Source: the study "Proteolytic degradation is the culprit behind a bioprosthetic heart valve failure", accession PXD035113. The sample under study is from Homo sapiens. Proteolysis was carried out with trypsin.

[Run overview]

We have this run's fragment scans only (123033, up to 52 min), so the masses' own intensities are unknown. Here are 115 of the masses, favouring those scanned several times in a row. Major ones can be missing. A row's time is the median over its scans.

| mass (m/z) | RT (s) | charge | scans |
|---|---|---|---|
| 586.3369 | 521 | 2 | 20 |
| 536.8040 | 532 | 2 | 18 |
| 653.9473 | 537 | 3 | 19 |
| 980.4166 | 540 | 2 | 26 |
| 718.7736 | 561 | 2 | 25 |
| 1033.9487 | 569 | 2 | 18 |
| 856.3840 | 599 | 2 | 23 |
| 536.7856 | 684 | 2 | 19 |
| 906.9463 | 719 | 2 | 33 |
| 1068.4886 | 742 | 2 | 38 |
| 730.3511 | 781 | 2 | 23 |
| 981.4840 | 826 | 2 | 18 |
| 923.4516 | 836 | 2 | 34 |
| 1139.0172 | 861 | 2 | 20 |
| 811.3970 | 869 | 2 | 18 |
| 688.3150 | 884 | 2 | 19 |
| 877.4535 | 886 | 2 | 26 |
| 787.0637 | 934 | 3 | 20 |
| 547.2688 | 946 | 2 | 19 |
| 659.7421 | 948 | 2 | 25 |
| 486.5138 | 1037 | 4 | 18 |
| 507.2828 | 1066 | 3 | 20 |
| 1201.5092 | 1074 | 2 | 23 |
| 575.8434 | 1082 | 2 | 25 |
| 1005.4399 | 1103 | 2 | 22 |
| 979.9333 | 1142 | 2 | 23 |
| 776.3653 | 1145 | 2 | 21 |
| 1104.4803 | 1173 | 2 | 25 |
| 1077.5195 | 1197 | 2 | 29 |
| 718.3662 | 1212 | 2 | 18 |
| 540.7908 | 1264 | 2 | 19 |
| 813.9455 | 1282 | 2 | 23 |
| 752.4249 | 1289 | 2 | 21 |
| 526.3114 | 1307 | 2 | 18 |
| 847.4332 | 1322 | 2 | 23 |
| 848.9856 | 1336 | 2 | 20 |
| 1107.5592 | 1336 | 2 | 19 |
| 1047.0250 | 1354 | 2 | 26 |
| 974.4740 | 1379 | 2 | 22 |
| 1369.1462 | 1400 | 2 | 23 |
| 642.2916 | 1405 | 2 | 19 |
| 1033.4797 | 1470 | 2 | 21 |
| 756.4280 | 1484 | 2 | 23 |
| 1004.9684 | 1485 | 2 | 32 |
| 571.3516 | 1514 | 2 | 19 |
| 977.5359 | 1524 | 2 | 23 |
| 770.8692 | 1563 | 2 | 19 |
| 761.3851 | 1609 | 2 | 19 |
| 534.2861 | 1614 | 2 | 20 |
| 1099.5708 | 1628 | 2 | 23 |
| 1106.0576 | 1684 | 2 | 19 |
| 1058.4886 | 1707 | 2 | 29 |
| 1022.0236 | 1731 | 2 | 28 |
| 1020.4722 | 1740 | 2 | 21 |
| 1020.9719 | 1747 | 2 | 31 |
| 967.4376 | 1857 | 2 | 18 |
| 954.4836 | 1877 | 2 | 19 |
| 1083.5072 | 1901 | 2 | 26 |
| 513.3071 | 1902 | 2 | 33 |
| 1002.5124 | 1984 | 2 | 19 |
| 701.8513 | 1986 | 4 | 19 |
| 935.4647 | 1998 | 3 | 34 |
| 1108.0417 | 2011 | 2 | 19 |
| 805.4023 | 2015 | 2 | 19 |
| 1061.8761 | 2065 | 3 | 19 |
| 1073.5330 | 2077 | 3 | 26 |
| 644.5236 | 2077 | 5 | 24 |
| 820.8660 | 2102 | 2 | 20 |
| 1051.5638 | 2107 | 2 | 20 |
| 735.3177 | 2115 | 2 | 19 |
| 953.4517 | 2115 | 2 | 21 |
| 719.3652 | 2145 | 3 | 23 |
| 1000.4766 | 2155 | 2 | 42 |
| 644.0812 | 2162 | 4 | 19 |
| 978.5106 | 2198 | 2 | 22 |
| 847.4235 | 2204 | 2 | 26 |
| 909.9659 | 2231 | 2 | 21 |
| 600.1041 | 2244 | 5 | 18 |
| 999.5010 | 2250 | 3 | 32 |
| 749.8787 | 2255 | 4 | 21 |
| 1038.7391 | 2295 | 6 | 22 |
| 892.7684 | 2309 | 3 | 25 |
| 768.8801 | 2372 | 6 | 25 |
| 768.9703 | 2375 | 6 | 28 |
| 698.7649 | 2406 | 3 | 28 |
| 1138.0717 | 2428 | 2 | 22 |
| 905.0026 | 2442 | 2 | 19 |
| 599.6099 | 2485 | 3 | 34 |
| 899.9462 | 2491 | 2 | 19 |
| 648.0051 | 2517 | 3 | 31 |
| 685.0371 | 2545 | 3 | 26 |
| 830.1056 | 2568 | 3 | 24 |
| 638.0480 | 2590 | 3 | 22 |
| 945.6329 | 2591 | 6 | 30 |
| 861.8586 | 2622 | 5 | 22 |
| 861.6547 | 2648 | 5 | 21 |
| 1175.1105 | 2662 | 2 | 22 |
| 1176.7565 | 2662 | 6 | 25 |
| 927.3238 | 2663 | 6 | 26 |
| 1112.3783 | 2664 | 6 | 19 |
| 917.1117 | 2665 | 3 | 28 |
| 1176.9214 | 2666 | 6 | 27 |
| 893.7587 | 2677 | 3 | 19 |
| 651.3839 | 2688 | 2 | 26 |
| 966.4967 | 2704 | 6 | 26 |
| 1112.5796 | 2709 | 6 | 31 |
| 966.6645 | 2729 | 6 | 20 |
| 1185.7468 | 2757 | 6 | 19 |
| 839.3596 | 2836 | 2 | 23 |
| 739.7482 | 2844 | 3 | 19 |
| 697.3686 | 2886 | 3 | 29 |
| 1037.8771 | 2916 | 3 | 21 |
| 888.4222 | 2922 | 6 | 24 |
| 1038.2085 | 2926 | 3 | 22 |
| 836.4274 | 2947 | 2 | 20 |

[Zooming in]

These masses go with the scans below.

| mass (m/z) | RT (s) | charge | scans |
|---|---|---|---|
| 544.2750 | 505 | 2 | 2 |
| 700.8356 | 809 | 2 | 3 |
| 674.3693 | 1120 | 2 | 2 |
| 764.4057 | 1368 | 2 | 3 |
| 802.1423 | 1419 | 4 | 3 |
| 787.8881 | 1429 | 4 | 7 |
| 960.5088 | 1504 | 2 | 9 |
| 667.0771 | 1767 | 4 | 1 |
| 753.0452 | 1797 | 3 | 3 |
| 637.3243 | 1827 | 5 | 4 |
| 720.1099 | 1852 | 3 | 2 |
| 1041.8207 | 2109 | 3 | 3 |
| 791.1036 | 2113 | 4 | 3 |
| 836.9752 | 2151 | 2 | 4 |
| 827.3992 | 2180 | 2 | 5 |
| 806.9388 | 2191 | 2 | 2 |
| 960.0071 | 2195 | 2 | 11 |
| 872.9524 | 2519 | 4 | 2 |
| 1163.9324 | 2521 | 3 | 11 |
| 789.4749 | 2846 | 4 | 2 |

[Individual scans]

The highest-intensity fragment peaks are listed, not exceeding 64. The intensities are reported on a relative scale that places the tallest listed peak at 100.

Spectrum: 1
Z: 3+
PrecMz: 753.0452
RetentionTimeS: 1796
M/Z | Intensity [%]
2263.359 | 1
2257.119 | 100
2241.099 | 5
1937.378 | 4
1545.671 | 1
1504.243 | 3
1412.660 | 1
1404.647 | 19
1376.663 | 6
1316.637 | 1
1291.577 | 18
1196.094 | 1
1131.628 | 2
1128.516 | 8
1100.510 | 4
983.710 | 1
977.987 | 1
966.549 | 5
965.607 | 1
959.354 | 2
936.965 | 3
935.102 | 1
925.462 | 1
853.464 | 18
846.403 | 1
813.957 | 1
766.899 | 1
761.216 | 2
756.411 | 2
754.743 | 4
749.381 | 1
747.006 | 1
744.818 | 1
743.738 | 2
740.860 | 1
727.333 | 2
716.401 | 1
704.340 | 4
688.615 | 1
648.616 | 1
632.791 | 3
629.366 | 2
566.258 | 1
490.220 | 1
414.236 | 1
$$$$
Fragment matches:
- b6, 727.333
- y6, 756.411
- y7, 853.464
- y8, 966.549
- b11, 1404.647
- prec, 2257.119
Best match: TREPQDTYHYLPFSLPHR 90%

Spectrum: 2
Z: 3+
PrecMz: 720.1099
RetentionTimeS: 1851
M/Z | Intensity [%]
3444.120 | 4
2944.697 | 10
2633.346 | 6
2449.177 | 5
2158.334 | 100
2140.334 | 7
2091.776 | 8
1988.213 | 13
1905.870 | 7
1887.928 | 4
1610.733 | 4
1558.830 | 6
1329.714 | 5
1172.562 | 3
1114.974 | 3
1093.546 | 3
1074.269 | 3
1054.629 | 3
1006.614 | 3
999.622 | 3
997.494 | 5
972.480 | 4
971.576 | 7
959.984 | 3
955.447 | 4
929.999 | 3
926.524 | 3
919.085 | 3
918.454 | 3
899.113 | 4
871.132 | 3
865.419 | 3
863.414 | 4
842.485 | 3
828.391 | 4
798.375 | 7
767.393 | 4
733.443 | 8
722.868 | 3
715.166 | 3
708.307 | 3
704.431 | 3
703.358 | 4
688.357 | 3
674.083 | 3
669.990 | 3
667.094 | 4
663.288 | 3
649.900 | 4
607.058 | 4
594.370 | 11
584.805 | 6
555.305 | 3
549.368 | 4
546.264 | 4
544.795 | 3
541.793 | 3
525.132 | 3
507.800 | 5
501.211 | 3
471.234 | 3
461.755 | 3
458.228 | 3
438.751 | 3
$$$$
Fragment matches:
- b11^2, 594.370
- y6, 704.431
- b7, 733.443
- y9, 971.576
- b19^2, 1006.614
- y18, 1988.213
- prec, 2158.334
Best match: GLHLQALKPTKPGLLPSLFK 90%

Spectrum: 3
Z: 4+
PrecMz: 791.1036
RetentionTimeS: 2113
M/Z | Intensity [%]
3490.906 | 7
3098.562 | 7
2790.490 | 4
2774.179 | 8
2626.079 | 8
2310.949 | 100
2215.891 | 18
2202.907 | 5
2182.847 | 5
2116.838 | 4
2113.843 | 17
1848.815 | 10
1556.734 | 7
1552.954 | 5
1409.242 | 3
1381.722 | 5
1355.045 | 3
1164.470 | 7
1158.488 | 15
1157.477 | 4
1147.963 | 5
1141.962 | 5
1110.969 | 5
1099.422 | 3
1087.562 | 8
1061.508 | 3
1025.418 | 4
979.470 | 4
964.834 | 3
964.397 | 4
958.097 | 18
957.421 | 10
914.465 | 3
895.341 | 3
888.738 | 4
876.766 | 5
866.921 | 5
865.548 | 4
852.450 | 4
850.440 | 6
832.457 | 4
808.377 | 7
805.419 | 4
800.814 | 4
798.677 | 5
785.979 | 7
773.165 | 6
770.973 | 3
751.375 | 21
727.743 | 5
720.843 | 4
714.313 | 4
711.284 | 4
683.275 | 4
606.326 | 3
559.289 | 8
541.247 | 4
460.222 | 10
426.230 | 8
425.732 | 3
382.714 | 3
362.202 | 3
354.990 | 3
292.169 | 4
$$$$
Fragment matches:
- b2, 292.169
- b7^2, 425.732
- b6, 751.375
- b7, 850.440
- y15^2, 964.397
- b10-H2O, 1087.562
- y18-NH3^2, 1099.422
- b18^2, 1110.969
- y19-NH3^2, 1147.963
- y17, 2113.843
- b18-H2O, 2202.907
- y22, 2626.079
Best match: YKPFSQVPTGEVFYYSC[+57.0215]EYNFVSPSK plus a calcium ion in place of two protons (+37.947 Da), site not determined 40%

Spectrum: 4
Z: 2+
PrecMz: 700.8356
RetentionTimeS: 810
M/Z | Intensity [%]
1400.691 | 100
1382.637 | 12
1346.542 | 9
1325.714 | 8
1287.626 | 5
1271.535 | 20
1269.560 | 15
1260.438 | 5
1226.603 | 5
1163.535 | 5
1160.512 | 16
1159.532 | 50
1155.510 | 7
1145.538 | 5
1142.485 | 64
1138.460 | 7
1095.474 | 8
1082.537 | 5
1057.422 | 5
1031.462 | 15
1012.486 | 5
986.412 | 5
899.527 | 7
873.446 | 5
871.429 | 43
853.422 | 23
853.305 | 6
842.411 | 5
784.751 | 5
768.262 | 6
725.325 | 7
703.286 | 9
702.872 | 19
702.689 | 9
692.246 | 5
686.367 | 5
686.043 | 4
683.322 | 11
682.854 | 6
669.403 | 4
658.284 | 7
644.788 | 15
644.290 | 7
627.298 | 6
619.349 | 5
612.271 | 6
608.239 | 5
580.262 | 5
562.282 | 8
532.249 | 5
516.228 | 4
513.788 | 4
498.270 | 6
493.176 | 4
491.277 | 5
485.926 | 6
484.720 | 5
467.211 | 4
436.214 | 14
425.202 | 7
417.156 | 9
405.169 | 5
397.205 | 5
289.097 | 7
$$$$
Fragment matches: no assignments
Best match: unidentified

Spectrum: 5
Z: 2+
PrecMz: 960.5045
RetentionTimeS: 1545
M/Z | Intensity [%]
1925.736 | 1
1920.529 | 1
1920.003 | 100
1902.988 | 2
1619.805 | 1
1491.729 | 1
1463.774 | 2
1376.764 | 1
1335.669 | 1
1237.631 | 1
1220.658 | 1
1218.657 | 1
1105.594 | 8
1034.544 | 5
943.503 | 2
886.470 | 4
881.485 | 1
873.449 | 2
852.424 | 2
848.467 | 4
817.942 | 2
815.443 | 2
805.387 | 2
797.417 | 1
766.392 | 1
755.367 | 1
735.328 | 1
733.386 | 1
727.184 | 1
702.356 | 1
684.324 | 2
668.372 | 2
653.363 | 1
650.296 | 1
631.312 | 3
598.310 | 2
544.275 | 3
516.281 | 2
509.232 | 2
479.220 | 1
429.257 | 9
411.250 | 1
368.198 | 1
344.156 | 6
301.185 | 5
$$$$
Fragment matches:
- y3, 301.185
- b4, 344.156
- a6, 516.281
- b6, 544.275
- b7, 631.312
- y6-NH3, 668.372
- b8-H2O, 684.324
- b9-H2O, 797.417
- y7, 848.467
- y16^2, 881.485
- b10, 886.470
- y8, 1034.544
- y9, 1105.594
- y10, 1218.657
- y13, 1463.774
- b14, 1491.729
- b15, 1619.805
- prec, 1920.003
Best match: ASQGISSALAWYQQKPGK 99%

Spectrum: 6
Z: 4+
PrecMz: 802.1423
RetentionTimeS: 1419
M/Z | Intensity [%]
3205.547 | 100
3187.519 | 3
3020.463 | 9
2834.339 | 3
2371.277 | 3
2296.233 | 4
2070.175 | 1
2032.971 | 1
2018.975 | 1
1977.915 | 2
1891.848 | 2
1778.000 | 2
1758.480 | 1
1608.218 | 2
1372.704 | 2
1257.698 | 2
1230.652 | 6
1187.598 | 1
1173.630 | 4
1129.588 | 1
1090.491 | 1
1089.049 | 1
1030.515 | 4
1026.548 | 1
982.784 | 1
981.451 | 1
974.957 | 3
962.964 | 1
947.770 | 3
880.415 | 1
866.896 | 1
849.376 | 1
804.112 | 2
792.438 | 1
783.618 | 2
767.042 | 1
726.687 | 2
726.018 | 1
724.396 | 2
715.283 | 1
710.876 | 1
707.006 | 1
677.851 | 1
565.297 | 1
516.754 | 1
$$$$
Fragment matches:
- b9^2, 565.297
- b11-H2O^2, 677.851
- y18^3, 726.018
- y14^2, 866.896
- y16^2, 974.957
- y9, 1026.548
- b8, 1030.515
- b17^2, 1090.491
- b9, 1129.588
- y10, 1173.630
- b10, 1257.698
- b11, 1372.704
- y23, 2834.339
- y24, 3020.463
- prec, 3205.547
Best match: GKWERPFEVKDTEEED[+57.0215]FHVDQVTTVK 10%; or GKWERPFEVKDTE[+57.0215]EEDFHVDQVTTVK 10%; or GKWERPFEVKDTEE[+57.0215]EDFHVDQVTTVK 10%; or GKWERPFEVKDTEEE[+57.0215]DFHVDQVTTVK 10%
These differ only in where the modification sits.

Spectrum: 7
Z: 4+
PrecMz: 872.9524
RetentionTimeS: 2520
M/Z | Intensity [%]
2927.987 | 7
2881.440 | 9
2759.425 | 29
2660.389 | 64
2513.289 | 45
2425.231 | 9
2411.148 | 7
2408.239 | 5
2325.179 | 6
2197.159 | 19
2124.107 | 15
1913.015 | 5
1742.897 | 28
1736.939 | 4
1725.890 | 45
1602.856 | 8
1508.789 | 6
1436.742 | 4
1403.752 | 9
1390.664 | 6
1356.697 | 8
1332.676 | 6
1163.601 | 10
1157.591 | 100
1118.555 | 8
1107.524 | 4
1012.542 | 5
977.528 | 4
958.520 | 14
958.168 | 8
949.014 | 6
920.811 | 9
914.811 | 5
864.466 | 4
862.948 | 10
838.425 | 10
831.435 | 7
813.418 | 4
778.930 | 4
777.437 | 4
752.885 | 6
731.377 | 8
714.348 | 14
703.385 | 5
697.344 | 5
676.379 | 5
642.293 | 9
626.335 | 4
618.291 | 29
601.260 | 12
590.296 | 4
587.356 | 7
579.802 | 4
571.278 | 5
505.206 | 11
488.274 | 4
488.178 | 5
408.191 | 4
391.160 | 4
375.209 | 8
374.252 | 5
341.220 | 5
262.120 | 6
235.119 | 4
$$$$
Fragment matches:
- y3, 374.252
- b3, 391.160
- b4-NH3, 488.178
- b4, 505.206
- y5, 587.356
- a5, 590.296
- b5-NH3, 601.260
- b5, 618.291
- y13-NH3^2, 676.379
- b6-NH3, 714.348
- b6, 731.377
- b7-NH3, 813.418
- b8, 977.528
- prec^3, 1163.601
- y19, 2124.107
- y22-NH3, 2408.239
- y22, 2425.231
Best match: DQFNLIVFSTEATQWRPSLVPASAENVNKAR 90%

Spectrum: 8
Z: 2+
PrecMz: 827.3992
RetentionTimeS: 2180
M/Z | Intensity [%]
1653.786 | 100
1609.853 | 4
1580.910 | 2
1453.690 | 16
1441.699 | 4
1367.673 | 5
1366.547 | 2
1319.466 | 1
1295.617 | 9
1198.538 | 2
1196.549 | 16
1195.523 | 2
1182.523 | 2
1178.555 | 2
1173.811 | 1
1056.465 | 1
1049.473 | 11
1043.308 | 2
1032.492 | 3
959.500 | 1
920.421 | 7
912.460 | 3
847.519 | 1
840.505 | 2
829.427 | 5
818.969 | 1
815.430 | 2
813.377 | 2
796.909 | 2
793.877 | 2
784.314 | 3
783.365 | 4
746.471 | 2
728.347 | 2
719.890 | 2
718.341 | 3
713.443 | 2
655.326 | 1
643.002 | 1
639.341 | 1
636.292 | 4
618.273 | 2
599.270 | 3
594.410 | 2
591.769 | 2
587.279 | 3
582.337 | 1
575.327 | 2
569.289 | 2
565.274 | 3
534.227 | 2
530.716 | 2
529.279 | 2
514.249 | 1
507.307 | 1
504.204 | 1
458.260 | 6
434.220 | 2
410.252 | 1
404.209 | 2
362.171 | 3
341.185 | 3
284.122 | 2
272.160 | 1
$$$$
Fragment matches:
- internal LSA, 272.160
- b4-H2O, 341.185
- y3, 434.220
- b5, 458.260
- y5, 636.292
- y12-H2O^2, 718.341
- y6, 783.365
- y7, 920.421
- y8, 1049.473
- y9, 1196.549
- y10, 1295.617
- y12, 1453.690
- prec, 1653.786
Best match: SLSAVFEHFAMMQR 99%

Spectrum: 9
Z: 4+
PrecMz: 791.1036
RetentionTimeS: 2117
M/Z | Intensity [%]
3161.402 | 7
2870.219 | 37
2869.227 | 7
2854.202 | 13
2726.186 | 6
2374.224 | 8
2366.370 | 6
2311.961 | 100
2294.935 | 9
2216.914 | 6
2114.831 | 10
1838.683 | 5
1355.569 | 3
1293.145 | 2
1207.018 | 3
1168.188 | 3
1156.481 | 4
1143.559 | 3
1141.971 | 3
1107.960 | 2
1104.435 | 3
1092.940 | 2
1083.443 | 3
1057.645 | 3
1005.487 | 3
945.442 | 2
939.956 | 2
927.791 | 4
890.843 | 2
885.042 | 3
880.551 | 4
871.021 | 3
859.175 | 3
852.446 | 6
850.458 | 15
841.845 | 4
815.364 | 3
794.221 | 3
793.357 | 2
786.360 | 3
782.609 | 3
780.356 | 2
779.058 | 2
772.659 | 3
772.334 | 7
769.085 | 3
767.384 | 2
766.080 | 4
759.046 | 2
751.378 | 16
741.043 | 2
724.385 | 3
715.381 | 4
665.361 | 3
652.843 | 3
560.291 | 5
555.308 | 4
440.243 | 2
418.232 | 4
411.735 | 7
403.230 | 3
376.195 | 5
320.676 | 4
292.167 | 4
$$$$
Fragment matches:
- b2, 292.167
- b6^2, 376.195
- y4, 418.232
- b6, 751.378
- b7, 850.458
- y15^2, 945.442
- y18^2, 1107.960
- y19^2, 1156.481
- y19-NH3, 2294.935
- y19, 2311.961
- b22-H2O, 2726.186
- y24, 2870.219
- prec, 3161.402
Best match: YKPFSQVPTGEVFYYSC[+57.0215]EYNFVSPSK with a calcium ion in place of two protons (+37.947 Da) (unlocalised) 40%

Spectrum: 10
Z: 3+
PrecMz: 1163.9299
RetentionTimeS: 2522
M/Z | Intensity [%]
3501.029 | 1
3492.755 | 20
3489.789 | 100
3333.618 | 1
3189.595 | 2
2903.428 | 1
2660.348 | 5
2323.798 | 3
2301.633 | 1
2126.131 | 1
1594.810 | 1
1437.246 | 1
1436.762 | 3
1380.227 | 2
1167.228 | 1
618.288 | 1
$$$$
Fragment matches:
- b5, 618.288
- y25^2, 1380.227
- y26^2, 1436.762
- y24, 2660.348
- b26, 2903.428
- prec, 3489.789
Best match: DQFNLIVFSTEATQWRPSLVPASAEN[+0.9840]VNKAR 30%; or DQFNLIVFSTEATQWRPSLVPASAENVN[+0.9840]KAR 15%; or DQFNLIVFSTEATQ[+0.9840]WRPSLVPASAENVNKAR 5%
These differ only in where the modification sits.

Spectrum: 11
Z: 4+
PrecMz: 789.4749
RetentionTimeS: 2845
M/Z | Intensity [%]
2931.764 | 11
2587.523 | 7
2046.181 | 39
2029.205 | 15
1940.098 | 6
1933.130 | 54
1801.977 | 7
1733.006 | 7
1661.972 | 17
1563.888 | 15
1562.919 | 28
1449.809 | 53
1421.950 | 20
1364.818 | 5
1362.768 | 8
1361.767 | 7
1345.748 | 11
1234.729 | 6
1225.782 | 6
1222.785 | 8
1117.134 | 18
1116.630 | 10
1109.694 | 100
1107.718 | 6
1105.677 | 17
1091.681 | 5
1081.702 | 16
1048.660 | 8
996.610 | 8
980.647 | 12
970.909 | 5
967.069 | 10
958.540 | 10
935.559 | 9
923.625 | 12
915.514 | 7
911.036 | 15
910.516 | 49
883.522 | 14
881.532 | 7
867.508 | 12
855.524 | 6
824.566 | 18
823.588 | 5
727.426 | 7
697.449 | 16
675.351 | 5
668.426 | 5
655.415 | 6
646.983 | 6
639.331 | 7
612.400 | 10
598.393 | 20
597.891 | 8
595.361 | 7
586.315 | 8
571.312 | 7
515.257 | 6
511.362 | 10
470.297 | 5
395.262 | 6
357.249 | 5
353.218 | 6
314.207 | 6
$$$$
Fragment matches:
- b3, 314.207
- y3, 357.249
- b4-H2O, 395.262
- y5, 595.361
- b6, 598.393
- b13^2, 668.426
- b8, 824.566
- y17^2, 910.516
- b9, 923.625
- y8, 935.559
- y18-NH3^2, 958.540
- y18^2, 967.069
- b10, 980.647
- y9, 1048.660
- a11, 1081.702
- b11-H2O, 1091.681
- y10, 1105.677
- b11, 1109.694
- y21^2, 1116.630
- y21^2 isotope, 1117.134
- b12, 1222.785
- y11, 1234.729
- y12-NH3, 1345.748
- y12, 1362.768
- y13, 1449.809
- y14, 1562.919
- y15, 1661.972
- y16, 1733.006
- y18, 1933.130
- y19-NH3, 2029.205
- y19, 2046.181
Best match: ILSVKGLLVGEILSAVLSQEGINILTHLPK 99%

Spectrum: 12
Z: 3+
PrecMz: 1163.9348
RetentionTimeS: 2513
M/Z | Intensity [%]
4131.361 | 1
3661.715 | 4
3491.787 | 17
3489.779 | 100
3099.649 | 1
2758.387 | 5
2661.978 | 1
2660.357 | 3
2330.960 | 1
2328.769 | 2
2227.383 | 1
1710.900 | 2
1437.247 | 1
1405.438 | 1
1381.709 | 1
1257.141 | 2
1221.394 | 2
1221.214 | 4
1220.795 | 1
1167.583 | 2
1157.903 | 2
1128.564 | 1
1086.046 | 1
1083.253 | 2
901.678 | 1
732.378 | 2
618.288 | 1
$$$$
Fragment matches:
- b5, 618.288
- y23^2, 1257.141
- y24, 2660.357
- y28, 3099.649
- prec, 3489.779
Best match: DQFNLIVFSTEATQWRPSLVPASAENVN[+0.9840]KAR 20%; or DQFNLIVFSTEATQ[+0.9840]WRPSLVPASAENVNKAR 20%; or DQFNLIVFSTEATQWRPSLVPASAEN[+0.9840]VNKAR 15%
These differ only in where the modification sits.

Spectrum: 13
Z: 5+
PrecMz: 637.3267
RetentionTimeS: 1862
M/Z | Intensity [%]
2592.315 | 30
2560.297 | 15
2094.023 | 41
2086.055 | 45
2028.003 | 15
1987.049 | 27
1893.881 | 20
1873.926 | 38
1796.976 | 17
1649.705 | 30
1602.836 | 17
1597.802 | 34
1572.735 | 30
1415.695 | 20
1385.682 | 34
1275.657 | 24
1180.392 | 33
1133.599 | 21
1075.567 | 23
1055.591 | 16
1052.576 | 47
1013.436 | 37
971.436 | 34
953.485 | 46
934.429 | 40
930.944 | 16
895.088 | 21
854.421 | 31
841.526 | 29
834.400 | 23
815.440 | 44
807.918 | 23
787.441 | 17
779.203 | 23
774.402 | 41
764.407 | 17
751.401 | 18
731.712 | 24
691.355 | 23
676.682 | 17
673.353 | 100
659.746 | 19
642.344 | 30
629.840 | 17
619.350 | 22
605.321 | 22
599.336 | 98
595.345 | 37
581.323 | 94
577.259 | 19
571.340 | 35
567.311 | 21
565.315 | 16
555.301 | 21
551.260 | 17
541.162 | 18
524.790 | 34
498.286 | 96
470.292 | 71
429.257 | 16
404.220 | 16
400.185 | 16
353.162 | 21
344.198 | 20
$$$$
Fragment matches:
- a4, 470.292
- b4, 498.286
- a5, 571.340
- b5-H2O, 581.323
- b5, 599.336
- y6, 673.353
- y7, 774.402
- y14^2, 807.918
- y10, 1133.599
- y14-NH3, 1597.802
Best match: RMPITYDNGFLFIHTDKPVYTPDQSVK 60%

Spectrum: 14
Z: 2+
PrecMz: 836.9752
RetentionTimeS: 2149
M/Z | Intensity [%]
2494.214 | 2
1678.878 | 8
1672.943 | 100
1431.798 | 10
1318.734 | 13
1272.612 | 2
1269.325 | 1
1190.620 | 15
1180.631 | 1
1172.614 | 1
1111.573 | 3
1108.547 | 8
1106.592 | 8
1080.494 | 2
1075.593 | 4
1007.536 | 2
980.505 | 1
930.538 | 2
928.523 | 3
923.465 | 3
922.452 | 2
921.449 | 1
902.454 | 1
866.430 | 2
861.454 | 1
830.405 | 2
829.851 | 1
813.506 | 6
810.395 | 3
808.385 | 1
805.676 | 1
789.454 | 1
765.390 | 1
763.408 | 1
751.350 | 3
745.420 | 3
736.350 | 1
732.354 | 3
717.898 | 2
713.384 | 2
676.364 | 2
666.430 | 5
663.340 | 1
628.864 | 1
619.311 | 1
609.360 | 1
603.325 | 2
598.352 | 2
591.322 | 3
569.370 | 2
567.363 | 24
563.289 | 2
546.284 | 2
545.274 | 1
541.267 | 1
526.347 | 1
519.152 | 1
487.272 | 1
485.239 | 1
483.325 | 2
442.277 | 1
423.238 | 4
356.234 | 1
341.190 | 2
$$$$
Fragment matches:
- y3-NH3, 356.234
- b4, 483.325
- b9-NH3^2, 545.274
- y5, 567.363
- b5, 598.352
- y6, 666.430
- b6, 745.420
- y7, 813.506
- y8, 928.523
- b8, 1007.536
- y9, 1075.593
- b9, 1106.592
- y10-H2O, 1172.614
- y10, 1190.620
- y11, 1318.734
- y12, 1431.798
- prec, 1672.943
Best match: LQLKDFDFVPPVVR 99%

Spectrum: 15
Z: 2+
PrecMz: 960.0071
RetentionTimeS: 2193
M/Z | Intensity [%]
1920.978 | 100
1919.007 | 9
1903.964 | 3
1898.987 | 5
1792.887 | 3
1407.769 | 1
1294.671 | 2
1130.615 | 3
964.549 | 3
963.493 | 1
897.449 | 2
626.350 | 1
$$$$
Fragment matches:
- b6, 626.350
- y11, 1130.615
- prec, 1919.007
Best match: VGLNELYN[+0.9840]GQILETIGGK 55%

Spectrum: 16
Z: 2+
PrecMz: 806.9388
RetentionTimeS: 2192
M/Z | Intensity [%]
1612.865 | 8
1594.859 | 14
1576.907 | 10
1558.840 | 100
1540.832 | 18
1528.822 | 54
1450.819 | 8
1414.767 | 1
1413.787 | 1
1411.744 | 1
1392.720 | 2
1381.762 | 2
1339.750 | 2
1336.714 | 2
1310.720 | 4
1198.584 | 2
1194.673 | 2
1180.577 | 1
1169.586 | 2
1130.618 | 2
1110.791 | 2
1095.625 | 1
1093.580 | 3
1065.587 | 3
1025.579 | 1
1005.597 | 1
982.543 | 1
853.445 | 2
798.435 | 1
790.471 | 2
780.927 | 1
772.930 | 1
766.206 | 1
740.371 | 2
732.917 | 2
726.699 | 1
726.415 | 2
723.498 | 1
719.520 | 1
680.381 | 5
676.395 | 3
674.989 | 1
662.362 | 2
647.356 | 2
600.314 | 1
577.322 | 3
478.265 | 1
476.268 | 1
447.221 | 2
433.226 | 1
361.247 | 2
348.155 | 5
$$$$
Fragment matches: no assignments
Best match: no reliable match

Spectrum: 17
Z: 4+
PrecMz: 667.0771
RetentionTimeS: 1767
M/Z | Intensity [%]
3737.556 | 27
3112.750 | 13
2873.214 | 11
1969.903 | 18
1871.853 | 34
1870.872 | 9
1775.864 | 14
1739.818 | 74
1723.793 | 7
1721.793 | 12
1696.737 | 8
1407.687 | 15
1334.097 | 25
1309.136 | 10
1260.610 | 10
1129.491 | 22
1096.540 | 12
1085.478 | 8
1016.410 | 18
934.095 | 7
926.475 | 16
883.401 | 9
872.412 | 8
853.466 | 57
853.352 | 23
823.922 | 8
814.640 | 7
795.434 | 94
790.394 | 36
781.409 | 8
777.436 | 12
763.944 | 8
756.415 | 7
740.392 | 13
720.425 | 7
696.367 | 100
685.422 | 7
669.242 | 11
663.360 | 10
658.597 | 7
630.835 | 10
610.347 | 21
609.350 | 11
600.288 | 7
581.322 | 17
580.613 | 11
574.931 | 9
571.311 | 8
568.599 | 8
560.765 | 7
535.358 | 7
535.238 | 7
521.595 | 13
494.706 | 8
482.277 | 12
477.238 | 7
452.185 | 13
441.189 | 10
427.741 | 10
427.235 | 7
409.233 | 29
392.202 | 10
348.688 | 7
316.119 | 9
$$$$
Fragment matches:
- b6^2, 348.688
- b4, 482.277
- b9-NH3^2, 535.238
- y4, 535.358
- y14^3, 580.613
- b6, 696.367
- b7-H2O, 777.436
- y13^2, 790.394
- b7, 795.434
- b8, 926.475
- y10, 1260.610
- y11, 1407.687
- y14-H2O, 1721.793
- y14, 1739.818
- y15, 1870.872
- y16, 1969.903
Best match: VRPEVDVMC[+57.0215]TAFHDNEETFLKK 90%

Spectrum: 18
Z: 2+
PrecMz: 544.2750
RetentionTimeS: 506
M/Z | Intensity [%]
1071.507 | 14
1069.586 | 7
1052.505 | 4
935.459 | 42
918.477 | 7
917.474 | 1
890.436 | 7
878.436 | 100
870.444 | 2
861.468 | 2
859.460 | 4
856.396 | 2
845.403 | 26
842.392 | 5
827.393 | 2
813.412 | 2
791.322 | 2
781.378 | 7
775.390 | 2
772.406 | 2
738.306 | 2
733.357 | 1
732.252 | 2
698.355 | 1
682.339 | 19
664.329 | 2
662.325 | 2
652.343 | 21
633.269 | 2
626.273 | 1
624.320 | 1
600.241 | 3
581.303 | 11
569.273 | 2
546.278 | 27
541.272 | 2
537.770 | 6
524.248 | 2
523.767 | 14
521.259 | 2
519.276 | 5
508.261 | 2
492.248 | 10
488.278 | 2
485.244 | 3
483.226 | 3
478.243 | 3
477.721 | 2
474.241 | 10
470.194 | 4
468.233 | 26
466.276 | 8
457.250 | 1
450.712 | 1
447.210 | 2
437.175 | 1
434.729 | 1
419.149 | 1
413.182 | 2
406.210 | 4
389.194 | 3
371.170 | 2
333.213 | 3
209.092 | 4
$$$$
Fragment matches:
- y3, 333.213
- b3, 406.210
- y8-H2O^2, 478.243
- y5, 519.276
- b4, 569.273
- y6-H2O, 664.329
- y6, 682.339
- b6-NH3, 738.306
- y7-H2O, 827.393
- y7, 845.403
Best match: NKYYADSVK 98%

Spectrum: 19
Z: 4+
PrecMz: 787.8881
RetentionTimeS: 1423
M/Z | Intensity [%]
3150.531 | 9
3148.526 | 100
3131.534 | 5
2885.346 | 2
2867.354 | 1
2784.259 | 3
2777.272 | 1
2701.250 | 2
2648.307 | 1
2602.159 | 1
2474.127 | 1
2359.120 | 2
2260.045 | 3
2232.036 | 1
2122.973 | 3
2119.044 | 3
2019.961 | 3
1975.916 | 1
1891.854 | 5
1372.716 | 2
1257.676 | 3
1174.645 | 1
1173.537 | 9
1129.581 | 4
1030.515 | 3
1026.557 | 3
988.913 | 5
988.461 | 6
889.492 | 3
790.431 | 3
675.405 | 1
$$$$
Fragment matches:
- y6, 675.405
- y7, 790.431
- y8, 889.492
- b16^2, 988.461
- y9, 1026.557
- b8, 1030.515
- b9, 1129.581
- b10, 1257.676
- b11, 1372.716
- y16, 1891.854
- b16, 1975.916
- y17, 2019.961
- y18, 2119.044
- b17, 2122.973
- a18, 2232.036
- b18, 2260.045
- b19, 2359.120
- b20, 2474.127
- b21, 2602.159
- y22, 2648.307
- b22, 2701.250
- b23-H2O, 2784.259
- b24-H2O, 2885.346
- prec, 3148.526
Best match: GKWERPFEVKDTEEEDFHVDQVTTVK 99%

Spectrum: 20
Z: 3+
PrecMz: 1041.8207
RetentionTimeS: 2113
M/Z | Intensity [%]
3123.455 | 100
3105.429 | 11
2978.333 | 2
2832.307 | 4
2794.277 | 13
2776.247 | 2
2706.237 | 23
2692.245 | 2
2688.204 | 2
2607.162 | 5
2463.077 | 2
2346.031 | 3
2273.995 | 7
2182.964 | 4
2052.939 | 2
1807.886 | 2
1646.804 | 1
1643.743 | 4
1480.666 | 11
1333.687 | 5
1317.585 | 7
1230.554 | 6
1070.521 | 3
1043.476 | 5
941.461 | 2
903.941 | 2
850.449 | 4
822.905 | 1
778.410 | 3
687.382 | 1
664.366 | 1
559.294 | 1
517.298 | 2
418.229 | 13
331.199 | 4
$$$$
Fragment matches:
- y3, 331.199
- y4, 418.229
- y5, 517.298
- y6, 664.366
- y7, 778.410
- b7, 850.449
- b15^2, 903.941
- y8, 941.461
- y9, 1070.521
- y10, 1230.554
- y11, 1317.585
- b12, 1333.687
- y12, 1480.666
- b18, 2182.964
- y19, 2273.995
- b19, 2346.031
- b21, 2607.162
- b22-H2O, 2688.204
- b22, 2706.237
- b23-NH3, 2776.247
- y24, 2832.307
- prec, 3123.455
Best match: YKPFSQVPTGEVFYYSC[+57.0215]EYNFVSPSK 99%

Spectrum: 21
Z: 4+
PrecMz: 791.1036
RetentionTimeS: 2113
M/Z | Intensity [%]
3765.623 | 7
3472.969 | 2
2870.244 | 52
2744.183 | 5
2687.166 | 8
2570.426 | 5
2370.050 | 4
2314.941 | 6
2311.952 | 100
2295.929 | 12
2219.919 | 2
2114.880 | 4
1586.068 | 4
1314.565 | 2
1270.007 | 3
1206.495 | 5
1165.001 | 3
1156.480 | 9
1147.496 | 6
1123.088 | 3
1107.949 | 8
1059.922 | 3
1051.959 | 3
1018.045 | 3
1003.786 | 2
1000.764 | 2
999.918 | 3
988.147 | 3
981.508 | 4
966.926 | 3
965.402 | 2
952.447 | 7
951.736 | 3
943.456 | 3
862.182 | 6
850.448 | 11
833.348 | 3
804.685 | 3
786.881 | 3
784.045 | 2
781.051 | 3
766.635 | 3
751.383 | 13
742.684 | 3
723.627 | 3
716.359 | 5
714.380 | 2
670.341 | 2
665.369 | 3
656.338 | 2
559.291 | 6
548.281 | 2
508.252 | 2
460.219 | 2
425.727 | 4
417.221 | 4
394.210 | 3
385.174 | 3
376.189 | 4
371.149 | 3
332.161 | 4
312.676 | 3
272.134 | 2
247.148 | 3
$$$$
Fragment matches:
- internal PFS, 332.161
- b6^2, 376.189
- internal PTGE, 385.174
- b7-NH3^2, 417.221
- b7^2, 425.727
- internal PFSQ, 460.219
- internal PFSQV, 559.291
- internal PFSQVP, 656.338
- b6, 751.383
- b7, 850.448
- y18^2, 1107.949
- y19^2, 1156.480
- y19, 2311.952
- b22, 2744.183
- y24, 2870.244
Best match: YKPFSQVPTGEVFYYSC[+57.0215]EYNFVSPSK + a calcium ion in place of two protons (+37.947 Da) (site open) 40%

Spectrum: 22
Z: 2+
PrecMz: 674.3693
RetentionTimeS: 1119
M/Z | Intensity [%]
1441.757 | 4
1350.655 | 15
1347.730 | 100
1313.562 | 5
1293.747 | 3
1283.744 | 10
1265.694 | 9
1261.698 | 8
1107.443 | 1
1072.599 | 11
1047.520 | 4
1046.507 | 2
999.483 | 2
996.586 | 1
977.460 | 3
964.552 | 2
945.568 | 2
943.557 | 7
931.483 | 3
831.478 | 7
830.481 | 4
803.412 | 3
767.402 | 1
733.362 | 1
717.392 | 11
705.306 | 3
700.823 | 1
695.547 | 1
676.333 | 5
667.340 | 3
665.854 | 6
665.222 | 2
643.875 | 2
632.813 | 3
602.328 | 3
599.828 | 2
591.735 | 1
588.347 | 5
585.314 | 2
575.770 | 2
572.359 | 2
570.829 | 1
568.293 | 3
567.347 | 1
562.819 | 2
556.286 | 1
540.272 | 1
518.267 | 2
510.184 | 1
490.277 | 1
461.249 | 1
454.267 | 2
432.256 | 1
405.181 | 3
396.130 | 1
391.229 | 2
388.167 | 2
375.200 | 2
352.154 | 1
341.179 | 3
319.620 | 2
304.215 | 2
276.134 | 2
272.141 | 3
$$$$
Fragment matches:
- b2, 276.134
- b3, 405.181
- b4-CH4SO, 454.267
- b4, 518.267
- b5-CH4SO, 567.347
- y5, 588.347
- prec-NH3^2, 665.854
- y6, 717.392
- y7, 830.481
- y8, 943.557
- y9, 1072.599
- prec, 1347.730
Best match: M[+15.9949]KELLETVVNR 99%

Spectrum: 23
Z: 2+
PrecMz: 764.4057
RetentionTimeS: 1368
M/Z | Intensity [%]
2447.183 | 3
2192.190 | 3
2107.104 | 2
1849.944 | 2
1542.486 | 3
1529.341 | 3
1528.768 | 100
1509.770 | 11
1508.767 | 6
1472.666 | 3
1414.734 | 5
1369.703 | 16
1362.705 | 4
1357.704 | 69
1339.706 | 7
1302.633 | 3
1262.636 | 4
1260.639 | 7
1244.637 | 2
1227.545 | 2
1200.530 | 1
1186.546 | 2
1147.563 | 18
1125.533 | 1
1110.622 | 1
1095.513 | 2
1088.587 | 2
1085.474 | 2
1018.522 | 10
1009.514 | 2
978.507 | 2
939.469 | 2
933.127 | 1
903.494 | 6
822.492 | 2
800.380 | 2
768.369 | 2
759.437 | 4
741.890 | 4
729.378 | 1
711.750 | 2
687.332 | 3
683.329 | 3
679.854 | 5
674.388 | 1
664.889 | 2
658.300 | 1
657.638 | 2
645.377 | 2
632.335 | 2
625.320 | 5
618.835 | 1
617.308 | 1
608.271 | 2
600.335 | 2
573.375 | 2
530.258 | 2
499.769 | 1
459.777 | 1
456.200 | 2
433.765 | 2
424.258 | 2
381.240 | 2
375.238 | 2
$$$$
Fragment matches: no assignments
Best match: unassigned

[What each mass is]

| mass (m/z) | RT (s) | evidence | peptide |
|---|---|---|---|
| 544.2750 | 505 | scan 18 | NKYYADSVK |
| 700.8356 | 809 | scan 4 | unknown |
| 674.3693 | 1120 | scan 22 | M[+15.9949]KELLETVVNR |
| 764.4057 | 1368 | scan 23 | unknown |
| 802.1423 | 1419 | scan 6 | GKWERPFEVKDTEEED[+57.0215]FHVDQVTTVK (only a guess) |
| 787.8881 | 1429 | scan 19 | GKWERPFEVKDTEEEDFHVDQVTTVK |
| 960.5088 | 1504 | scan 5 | ASQGISSALAWYQQKPGK |
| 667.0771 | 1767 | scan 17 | VRPEVDVMC[+57.0215]TAFHDNEETFLKK |
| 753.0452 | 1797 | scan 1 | TREPQDTYHYLPFSLPHR |
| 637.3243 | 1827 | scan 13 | RMPITYDNGFLFIHTDKPVYTPDQSVK (uncertain) |
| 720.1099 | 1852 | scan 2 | GLHLQALKPTKPGLLPSLFK |
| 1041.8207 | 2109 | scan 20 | YKPFSQVPTGEVFYYSC[+57.0215]EYNFVSPSK |
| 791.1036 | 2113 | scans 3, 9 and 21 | YKPFSQVPTGEVFYYSC[+57.0215]EYNFVSPSK with a calcium ion in place of two protons (+37.947 Da) (unlocalised) (only a guess) |
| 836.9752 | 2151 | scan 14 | LQLKDFDFVPPVVR |
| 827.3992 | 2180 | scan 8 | SLSAVFEHFAMMQR |
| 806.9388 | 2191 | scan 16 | unknown |
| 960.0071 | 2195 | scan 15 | VGLNELYN[+0.9840]GQILETIGGK (uncertain) |
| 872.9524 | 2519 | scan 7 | DQFNLIVFSTEATQWRPSLVPASAENVNKAR |
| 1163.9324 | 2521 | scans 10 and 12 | DQFNLIVFSTEATQWRPSLVPASAEN[+0.9840]VNKAR (only a guess) |
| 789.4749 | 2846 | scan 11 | ILSVKGLLVGEILSAVLSQEGINILTHLPK |